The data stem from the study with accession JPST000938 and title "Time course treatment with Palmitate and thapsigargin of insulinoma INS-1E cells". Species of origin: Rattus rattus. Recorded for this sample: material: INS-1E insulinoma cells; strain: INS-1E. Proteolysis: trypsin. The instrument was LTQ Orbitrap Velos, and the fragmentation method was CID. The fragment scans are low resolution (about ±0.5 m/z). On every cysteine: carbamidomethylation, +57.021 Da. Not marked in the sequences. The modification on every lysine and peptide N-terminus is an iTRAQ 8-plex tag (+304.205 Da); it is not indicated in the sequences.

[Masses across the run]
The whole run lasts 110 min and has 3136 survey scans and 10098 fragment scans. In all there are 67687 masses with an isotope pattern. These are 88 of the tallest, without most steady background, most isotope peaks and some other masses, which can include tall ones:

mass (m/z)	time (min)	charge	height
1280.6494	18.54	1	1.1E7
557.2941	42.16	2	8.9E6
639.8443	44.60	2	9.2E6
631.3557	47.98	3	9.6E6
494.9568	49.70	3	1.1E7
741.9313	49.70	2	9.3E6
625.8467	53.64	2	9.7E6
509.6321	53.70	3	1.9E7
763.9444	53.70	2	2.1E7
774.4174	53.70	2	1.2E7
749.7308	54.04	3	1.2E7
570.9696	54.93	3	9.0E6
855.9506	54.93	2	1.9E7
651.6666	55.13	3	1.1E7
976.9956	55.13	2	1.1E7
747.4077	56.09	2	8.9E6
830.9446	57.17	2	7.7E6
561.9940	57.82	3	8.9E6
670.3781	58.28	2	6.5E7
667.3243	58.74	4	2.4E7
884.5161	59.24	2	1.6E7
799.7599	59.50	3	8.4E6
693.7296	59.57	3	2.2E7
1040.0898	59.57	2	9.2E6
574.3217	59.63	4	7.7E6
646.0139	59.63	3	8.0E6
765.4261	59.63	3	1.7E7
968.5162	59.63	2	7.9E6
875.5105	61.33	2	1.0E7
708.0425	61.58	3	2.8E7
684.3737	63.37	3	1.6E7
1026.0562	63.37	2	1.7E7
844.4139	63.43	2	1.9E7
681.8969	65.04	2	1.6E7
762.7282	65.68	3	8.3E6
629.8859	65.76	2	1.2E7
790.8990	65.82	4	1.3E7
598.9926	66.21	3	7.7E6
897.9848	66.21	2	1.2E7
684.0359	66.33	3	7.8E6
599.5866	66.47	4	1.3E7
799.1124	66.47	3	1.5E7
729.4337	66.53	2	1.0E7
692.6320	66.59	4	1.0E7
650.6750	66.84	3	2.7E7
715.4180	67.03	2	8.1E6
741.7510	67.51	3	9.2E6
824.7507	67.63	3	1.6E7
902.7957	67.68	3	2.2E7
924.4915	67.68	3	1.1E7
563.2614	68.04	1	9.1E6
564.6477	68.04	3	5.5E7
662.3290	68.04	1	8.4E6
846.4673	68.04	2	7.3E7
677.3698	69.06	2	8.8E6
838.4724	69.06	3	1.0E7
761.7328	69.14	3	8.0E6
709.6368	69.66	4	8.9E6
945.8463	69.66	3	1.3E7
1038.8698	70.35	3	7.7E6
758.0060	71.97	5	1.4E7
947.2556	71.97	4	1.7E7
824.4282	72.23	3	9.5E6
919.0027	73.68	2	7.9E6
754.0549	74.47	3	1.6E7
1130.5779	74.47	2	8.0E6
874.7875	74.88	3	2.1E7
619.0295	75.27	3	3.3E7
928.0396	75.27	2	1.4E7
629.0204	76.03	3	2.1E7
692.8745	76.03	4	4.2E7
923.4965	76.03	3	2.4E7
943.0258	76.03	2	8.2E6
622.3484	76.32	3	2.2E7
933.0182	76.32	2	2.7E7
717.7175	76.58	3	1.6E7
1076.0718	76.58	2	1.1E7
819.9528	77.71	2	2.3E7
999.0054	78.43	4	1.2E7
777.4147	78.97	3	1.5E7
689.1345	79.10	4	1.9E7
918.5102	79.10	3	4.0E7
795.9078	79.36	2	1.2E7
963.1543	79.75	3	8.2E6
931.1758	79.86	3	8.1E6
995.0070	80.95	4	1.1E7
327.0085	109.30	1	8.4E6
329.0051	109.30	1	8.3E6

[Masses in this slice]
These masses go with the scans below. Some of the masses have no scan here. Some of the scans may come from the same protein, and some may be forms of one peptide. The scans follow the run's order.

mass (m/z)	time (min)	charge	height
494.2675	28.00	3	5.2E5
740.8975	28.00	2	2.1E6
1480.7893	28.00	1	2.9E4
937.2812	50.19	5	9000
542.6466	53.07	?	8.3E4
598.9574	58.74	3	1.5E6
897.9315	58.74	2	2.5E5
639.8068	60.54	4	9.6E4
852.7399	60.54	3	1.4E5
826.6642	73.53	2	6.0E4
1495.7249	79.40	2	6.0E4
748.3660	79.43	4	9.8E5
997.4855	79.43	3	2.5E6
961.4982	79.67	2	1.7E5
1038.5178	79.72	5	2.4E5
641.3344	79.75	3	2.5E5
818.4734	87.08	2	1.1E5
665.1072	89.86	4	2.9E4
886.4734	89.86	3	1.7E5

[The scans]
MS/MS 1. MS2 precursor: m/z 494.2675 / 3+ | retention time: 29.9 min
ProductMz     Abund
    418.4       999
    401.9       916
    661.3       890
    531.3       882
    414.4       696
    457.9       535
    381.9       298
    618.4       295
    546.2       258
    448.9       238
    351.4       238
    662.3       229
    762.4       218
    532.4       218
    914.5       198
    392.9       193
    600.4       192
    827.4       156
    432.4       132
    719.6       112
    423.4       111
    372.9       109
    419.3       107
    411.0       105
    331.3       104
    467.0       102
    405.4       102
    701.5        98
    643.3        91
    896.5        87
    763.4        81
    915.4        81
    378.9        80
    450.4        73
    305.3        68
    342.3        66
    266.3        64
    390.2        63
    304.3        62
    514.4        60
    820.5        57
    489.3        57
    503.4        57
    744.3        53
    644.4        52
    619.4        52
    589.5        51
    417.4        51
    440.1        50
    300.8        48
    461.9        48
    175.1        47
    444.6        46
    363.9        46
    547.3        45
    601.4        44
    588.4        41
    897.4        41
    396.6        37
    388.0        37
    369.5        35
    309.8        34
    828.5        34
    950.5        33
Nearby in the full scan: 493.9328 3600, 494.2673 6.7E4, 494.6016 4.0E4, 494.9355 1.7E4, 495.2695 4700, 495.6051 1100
Peak annotations:
175.1: y1
304.3: y2
331.3: y6++
372.9: y7-H2O++
381.9: y7++
401.9: b5-H2O++
411.0: b5++
418.4: b1
419.3: b1 isotope
423.4: y8-H2O++
432.4: y3 or y8++
467.0: y9-H2O++
489.3: y4
503.4: a2
531.3: b2
546.2: y5
547.3: y5 isotope
589.5: b9++
600.4: b3-H2O
601.4: b3-H2O isotope
618.4: b3
619.4: b3 isotope
661.3: y6
662.3: y6 isotope
701.5: b4-H2O
719.6: b4
762.4: y7
763.4: y7 isotope
820.5: b5
950.5: y9
Match: IISTTN[+0.9840]GGQER [0.98]
Protein: Amine oxidase [flavin-containing] B (Maob, P19643, Rattus norvegicus)

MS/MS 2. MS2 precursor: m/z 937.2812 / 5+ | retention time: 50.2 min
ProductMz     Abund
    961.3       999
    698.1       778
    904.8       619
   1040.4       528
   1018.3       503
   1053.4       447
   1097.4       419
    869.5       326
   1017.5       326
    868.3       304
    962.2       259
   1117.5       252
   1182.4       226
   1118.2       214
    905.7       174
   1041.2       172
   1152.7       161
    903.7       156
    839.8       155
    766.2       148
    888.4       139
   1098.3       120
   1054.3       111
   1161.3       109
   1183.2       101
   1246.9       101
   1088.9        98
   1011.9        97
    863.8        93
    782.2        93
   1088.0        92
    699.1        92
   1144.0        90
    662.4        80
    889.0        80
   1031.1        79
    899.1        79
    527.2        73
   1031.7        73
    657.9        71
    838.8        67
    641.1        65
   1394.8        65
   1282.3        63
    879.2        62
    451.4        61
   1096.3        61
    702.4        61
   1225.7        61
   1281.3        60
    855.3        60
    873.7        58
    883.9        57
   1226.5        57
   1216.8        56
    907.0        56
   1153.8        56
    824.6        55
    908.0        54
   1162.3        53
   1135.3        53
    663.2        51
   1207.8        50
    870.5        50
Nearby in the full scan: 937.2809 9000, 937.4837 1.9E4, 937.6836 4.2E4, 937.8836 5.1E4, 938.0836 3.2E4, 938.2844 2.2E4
Peak annotations:
451.4: y1
657.9: y6++
662.4: b7++
698.1: b8++
766.2: y8++
782.2: b10++
868.3: y10++
883.9: y19+++
903.7: b12++
961.3: b13++
1017.5: b14++
1053.4: b15++
1117.5: b16++
1182.4: b17++
1394.8: b8
Match: LEKGESAAPANEDIAEEQNGTANGFSETNSKEK [0.90]
Protein: SUZ12 polycomb repressive complex 2 subunit (Suz12, A0A8I6AIG5, Rattus norvegicus)

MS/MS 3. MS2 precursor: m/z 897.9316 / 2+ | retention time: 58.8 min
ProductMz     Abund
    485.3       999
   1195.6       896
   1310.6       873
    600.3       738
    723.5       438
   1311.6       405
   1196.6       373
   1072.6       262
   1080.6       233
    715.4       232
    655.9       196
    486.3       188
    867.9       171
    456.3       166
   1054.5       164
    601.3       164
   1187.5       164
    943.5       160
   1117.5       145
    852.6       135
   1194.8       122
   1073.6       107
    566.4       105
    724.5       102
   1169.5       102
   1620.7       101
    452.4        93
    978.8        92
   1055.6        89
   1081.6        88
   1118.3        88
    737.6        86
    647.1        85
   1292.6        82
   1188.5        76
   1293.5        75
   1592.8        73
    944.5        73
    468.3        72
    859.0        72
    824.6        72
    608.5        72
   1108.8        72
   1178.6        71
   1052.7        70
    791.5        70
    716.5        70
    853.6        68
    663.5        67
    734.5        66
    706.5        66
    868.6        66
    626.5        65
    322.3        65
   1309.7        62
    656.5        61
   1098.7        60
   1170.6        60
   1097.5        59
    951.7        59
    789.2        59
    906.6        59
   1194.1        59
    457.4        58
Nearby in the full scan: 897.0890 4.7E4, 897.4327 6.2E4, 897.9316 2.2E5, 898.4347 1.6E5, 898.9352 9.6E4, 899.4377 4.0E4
Peak annotations:
322.3: y2
452.4: b1
468.3: y3-NH3
485.3: y3
486.3: y3 isotope
600.3: y4
601.3: y4 isotope
608.5: b2
655.9: b8++
663.5: y10-H2O++
706.5: b3-NH3
715.4: y5
716.5: y5 isotope
723.5: b3
724.5: b3 isotope
737.6: b9++
824.6: a4
852.6: b4
853.6: b4 isotope
943.5: y7
944.5: y7 isotope
951.7: b5
1052.7: a6
1054.5: y8-H2O
1055.6: y8-H2O isotope
1072.6: y8
1073.6: y8 isotope
1080.6: b6
1081.6: b6 isotope
1169.5: y9-H2O
1178.6: b7-NH3
1187.5: y9
1188.5: y9 isotope
1195.6: b7
1196.6: b7 isotope
1292.6: b8-H2O
1293.5: b8-H2O isotope
1310.6: b8
1311.6: b8 isotope
1592.8: a10
1620.7: b10
Match: FRDEVEDDYFR [0.99]
Protein: SPARC/osteonectin, cwcv and kazal like domains proteoglycan 3 (Spock3, D3ZUT1, Rattus norvegicus)

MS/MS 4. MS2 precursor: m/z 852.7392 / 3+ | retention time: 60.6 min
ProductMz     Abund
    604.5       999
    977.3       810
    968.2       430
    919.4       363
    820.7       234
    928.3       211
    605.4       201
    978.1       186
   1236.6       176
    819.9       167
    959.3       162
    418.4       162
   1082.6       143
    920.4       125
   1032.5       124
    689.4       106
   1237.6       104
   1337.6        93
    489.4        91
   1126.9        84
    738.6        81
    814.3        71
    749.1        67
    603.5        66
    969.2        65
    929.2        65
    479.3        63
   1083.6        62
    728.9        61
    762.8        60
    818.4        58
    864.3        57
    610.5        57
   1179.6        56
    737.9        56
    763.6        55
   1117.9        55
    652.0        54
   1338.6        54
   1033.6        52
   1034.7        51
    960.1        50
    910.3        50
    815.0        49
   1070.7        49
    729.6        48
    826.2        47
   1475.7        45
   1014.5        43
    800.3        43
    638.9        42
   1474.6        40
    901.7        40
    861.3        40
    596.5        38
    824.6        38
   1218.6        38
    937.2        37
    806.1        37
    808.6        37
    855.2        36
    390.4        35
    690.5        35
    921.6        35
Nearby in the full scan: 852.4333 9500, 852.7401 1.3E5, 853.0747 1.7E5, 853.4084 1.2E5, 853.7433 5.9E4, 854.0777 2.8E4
Peak annotations:
390.4: a1
418.4: b1
489.4: b2
604.5: b3
605.4: b3 isotope
689.4: y5 or b10++
728.9: y12-H2O++
737.9: y12++
800.3: y6-H2O
818.4: y6
919.4: y7
920.4: y7 isotope
928.3: y15++
968.2: y16-H2O++
977.3: y16++
1014.5: y8-H2O
1032.5: y8
1033.6: y8 isotope
1082.6: b7
1083.6: b7 isotope
1179.6: y9
1218.6: y10-H2O
1236.6: y10
1237.6: y10 isotope
1337.6: y11
1338.6: y11 isotope
1474.6: y12
1475.7: y12 isotope
Match: IADPEHDHTGFLTEY[+79.9663]VATR [0.99]
Protein: Mitogen-activated protein kinase 3 (Mapk3, P21708, Rattus norvegicus)

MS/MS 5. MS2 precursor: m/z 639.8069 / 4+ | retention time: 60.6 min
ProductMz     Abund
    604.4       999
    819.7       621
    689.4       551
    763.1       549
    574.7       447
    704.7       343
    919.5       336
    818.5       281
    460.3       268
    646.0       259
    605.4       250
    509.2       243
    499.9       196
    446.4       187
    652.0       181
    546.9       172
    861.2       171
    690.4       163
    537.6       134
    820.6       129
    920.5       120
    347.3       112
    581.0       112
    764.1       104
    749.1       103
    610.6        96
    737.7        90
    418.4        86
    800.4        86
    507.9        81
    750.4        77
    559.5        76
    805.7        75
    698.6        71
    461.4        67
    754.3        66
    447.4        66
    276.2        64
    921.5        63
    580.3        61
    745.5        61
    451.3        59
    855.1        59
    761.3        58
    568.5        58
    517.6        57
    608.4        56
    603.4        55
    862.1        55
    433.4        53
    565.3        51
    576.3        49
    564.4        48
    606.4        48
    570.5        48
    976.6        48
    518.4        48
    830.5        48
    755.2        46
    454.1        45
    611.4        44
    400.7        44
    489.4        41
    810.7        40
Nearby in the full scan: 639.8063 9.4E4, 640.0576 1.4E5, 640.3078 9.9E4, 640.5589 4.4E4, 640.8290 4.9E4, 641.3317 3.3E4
The same neutral mass as scan 4, at another charge and at about the same time. Recurring here: scan 4's b1, b2, b3, y6 and y7.
Peak annotations:
276.2: y2
347.3: y3
418.4: b1
446.4: y4
447.4: y4 isotope
460.3: y7++ or b10+++
489.4: b2
509.2: b11+++
546.9: b12+++
604.4: b3
605.4: b3 isotope
610.6: b8++ or y10-NH3++
652.0: b9-H2O++ or y16+++
689.4: y5
690.4: y5 isotope
704.7: b15+++
737.7: b16+++ or y12++
763.1: b11++
800.4: y6-H2O
818.5: y6
819.7: b12++
830.5: b5
861.2: b13-H2O++
919.5: y7
920.5: y7 isotope
Match: IADPEHDHTGFLTEY[+79.9663]VATR [0.99]
Protein: Mitogen-activated protein kinase 3 (Mapk3, P21708, Rattus norvegicus)

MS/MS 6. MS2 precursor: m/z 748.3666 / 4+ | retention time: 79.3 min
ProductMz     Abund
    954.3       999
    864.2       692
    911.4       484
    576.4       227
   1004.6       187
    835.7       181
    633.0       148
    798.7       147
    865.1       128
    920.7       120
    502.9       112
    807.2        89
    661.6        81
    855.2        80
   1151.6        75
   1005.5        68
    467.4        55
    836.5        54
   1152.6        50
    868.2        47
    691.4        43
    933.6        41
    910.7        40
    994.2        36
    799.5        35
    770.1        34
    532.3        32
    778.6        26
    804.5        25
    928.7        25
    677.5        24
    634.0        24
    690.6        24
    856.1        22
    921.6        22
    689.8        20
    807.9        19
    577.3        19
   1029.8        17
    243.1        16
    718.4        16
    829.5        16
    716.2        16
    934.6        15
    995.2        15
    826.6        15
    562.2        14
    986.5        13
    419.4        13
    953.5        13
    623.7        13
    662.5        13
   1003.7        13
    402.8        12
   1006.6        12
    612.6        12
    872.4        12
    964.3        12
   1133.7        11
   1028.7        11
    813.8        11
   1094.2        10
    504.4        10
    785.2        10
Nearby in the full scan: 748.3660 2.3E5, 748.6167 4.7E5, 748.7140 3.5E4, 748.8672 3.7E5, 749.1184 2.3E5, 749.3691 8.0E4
Peak annotations:
502.9: b7++
576.4: y18+++ or b8++
633.0: b9++
661.6: b10++
691.4: b4
778.6: y15++
804.5: b5
807.2: y16++
835.7: y17++
855.2: y18-H2O++ or y18-NH3++
864.2: y18++
920.7: y19++
933.6: b6
934.6: b6 isotope
954.3: b26+++
994.2: y20++
1004.6: b7
1005.5: b7 isotope
1151.6: b8
1152.6: b8 isotope
Match: AADELEAFLGGGAPGSRHPAGGDYEEL [0.99]
Protein: Rab-like protein 6 (Rabl6, A6JT87, Rattus norvegicus)

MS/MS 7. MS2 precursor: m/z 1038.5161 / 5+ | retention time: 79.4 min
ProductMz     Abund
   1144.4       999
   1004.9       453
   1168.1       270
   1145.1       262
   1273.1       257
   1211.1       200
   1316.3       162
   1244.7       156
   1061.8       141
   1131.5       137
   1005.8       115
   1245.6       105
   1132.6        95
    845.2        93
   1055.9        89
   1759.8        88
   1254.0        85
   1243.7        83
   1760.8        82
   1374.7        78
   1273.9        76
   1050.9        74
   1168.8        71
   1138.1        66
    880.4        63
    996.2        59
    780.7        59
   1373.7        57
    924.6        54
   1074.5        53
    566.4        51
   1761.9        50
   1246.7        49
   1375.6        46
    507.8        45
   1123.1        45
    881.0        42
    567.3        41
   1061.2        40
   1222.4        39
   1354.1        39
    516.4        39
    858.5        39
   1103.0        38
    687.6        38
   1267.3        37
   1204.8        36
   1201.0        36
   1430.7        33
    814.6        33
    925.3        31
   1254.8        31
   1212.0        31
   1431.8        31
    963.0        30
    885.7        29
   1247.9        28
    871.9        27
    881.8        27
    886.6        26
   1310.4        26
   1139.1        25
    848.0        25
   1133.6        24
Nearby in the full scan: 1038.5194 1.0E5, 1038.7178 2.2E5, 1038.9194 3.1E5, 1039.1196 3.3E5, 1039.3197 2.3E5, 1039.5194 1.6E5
Peak annotations:
885.7: y5
1004.9: y16++
1131.5: b7
1132.6: b7 isotope
1144.4: y26+++
1168.1: y27+++
1211.1: y28+++
1244.7: b8
1245.6: b8 isotope
1254.0: y29+++
1273.1: y30+++
1373.7: b9
1430.7: b10
1431.8: b10 isotope
1759.8: b13
1760.8: b13 isotope
Match: DFCGTM[+15.9949]VIEGEEAPIAYTLDDTKPDGSCAAIM[+15.9949]GFILAHK [0.90]
Protein: Amine oxidase [flavin-containing] B (Maob, P19643, Rattus norvegicus)

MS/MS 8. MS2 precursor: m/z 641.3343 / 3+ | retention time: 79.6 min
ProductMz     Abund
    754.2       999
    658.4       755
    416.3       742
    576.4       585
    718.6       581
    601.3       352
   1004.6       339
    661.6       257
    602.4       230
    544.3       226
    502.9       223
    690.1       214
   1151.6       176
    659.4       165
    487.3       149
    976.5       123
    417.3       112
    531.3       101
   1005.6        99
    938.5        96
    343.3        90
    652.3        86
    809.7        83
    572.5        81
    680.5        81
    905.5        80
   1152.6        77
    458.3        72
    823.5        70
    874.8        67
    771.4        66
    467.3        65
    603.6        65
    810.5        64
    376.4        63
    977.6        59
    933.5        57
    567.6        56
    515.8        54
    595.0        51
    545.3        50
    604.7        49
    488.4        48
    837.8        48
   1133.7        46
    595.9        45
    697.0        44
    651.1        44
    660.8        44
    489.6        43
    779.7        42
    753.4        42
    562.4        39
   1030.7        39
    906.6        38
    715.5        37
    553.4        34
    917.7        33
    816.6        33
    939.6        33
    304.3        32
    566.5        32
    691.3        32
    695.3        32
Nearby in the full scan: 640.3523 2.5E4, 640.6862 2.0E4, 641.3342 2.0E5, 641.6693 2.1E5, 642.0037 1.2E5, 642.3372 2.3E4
Against scan 6, the neutral mass is about 1068.46 Da lighter. Shared peaks include that scan's b6, b7, b7++, b8 and b10++.
Peak annotations:
376.4: b1
416.3: y4
417.3: y4 isotope
487.3: y5
488.4: y5 isotope
502.9: b7++
544.3: y6
545.3: y6 isotope
562.4: b3
576.4: b8++
601.3: y7
658.4: y8
659.4: y8 isotope
661.6: b10++
690.1: b11++
718.6: b12++
754.2: b13++
771.4: y9
905.5: a6
933.5: b6
976.5: a7
1004.6: b7
1005.6: b7 isotope
1151.6: b8
1152.6: b8 isotope
Match: AADELEAFLGGGAPGSR [0.99]
Protein: Rab-like protein 6 (Rabl6, A6JT87, Rattus norvegicus)

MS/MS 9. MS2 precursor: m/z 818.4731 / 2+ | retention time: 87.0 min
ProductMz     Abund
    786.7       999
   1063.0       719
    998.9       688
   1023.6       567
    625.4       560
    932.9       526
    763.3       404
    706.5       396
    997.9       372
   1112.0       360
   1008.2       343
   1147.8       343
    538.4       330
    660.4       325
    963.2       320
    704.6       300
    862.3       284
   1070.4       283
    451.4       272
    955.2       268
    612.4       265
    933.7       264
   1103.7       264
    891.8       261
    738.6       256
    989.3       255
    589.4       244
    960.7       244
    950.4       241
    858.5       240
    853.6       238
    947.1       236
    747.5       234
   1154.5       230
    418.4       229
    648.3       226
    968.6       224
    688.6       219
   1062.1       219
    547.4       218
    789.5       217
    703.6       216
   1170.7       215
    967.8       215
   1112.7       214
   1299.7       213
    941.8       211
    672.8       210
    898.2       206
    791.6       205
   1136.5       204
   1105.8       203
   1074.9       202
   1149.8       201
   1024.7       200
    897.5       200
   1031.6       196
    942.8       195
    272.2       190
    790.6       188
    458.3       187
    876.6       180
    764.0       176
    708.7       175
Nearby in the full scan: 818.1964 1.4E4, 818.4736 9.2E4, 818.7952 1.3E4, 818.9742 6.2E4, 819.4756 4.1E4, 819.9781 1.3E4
Peak annotations: -
Match: unknown

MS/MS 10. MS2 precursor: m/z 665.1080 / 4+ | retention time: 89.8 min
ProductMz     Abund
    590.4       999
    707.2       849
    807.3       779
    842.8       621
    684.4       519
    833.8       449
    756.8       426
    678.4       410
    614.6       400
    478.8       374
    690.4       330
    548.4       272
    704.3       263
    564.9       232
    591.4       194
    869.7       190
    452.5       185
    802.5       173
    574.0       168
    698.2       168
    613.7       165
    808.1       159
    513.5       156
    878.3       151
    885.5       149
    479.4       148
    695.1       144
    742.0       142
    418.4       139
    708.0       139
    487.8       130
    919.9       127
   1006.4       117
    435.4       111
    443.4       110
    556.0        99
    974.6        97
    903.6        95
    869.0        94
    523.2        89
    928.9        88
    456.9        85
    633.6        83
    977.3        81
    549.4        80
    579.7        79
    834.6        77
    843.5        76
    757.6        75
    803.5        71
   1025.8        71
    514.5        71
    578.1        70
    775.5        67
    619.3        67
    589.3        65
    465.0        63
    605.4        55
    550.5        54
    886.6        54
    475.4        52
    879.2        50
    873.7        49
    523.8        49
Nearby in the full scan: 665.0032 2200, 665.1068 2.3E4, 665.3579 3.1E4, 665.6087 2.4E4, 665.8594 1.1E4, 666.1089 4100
Peak annotations:
418.4: b1
435.4: y3
456.9: y7++
475.4: b2
513.5: y8++
548.4: y4
549.4: y4 isotope
578.1: y9++
590.4: b3
591.4: b3 isotope
614.6: b10-H2O++
690.4: y18+++
707.2: y11++
756.8: y12++
775.5: y6
802.5: b5
803.5: b5 isotope
807.3: y13++
842.8: y14++
873.7: b14++
878.3: y15++
885.5: b6-H2O
886.6: b6-H2O isotope
903.6: b6
928.9: y16++
974.6: b7
1006.4: b16++
Match: LGDPDTAATVEEEIHQVLFLR [0.99]
Protein: MPN domain containing (Mpnd, A0A8J8XFB8, Rattus norvegicus)

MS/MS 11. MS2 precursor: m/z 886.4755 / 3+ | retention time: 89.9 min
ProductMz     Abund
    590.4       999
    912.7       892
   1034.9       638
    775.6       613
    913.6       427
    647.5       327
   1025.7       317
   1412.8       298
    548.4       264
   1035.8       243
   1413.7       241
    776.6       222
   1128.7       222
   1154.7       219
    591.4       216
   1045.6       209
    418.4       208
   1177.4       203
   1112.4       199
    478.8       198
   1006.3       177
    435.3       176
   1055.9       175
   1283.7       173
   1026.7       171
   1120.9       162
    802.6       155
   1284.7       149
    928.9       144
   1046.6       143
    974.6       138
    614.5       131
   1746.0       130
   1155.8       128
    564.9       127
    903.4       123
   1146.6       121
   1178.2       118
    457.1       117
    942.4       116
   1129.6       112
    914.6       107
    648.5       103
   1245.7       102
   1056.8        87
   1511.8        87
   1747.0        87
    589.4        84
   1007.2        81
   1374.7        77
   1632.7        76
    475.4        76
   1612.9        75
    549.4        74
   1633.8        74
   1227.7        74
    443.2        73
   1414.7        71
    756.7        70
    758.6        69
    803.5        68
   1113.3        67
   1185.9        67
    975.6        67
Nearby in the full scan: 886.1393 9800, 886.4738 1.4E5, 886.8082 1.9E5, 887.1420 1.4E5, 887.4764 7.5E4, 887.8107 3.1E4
The same neutral mass as scan 10, at another charge and at about the same time. The peaks in common include that scan's b7, b16++, y3, y4, y6, y7++, y12++ and y16++.
Peak annotations:
418.4: b1
435.3: y3
457.1: y7++
475.4: b2
548.4: y4
549.4: y4 isotope
590.4: b3
591.4: b3 isotope
614.5: b10-H2O++
647.5: y5
648.5: y5 isotope
756.7: y12++
758.6: y6-NH3
775.6: y6
776.6: y6 isotope
802.6: b5
803.5: b5 isotope
903.4: b6
912.7: y7
913.6: y7 isotope
928.9: y16++
942.4: b15++
974.6: b7
975.6: b7 isotope
1006.3: b16++
1025.7: y8
1026.7: y8 isotope
1034.9: y18++
1045.6: b8
1046.6: b8 isotope
1055.9: b17++
1112.4: b18++
1120.9: y20++
1128.7: b9-H2O
1129.6: b9-H2O isotope
1146.6: b9
1154.7: y9
1155.8: y9 isotope
1185.9: b19++
1227.7: b10-H2O
1245.7: b10
1283.7: y10
1284.7: y10 isotope
1374.7: b11
1412.8: y11
1413.7: y11 isotope
1511.8: y12
1612.9: y13
1632.7: b13
1633.8: b13 isotope
1746.0: b14
1747.0: b14 isotope
Match: LGDPDTAATVEEEIHQVLFLR [0.99]
Protein: MPN domain containing (Mpnd, A0A8J8XFB8, Rattus norvegicus)

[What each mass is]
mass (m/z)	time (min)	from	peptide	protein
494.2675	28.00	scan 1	IISTTN[+0.9840]GGQER	Maob
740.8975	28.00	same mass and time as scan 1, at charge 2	IISTTN[+0.9840]GGQER	Maob
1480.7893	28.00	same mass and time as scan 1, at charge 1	IISTTN[+0.9840]GGQER	Maob
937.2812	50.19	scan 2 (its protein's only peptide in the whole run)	LEKGESAAPANEDIAEEQNGTANGFSETNSKEK	Suz12 (rests on one peptide)
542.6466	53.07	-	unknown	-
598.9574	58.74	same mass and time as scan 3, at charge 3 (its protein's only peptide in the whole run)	FRDEVEDDYFR	Spock3 (rests on one peptide)
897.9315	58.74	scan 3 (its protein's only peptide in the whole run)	FRDEVEDDYFR	Spock3 (rests on one peptide)
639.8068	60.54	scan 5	IADPEHDHTGFLTEY[+79.9663]VATR	Mapk3
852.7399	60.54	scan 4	IADPEHDHTGFLTEY[+79.9663]VATR	Mapk3
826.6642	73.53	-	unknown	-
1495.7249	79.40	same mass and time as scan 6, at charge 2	AADELEAFLGGGAPGSRHPAGGDYEEL	Rabl6
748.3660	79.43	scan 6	AADELEAFLGGGAPGSRHPAGGDYEEL	Rabl6
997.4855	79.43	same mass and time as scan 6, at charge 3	AADELEAFLGGGAPGSRHPAGGDYEEL	Rabl6
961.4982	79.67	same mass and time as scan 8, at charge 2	AADELEAFLGGGAPGSR	Rabl6
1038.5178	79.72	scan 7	DFCGTM[+15.9949]VIEGEEAPIAYTLDDTKPDGSCAAIM[+15.9949]GFILAHK	Maob
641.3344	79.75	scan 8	AADELEAFLGGGAPGSR	Rabl6
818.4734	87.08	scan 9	unknown	-
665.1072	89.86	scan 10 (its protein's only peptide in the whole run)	LGDPDTAATVEEEIHQVLFLR	Mpnd (rests on one peptide)
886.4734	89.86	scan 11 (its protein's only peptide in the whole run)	LGDPDTAATVEEEIHQVLFLR	Mpnd (rests on one peptide)

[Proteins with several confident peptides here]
- Scans 1 and 7: 2 peptides of Amine oxidase [flavin-containing] B (Maob, P19643, Rattus norvegicus). These scans cover residues 198-208 and 310-348 of its 520 residues.
- Scans 6 and 8: 2 peptides of Rab-like protein 6 (Rabl6, A6JT87, Rattus norvegicus). These scans cover residues 705-731 of its 731 residues.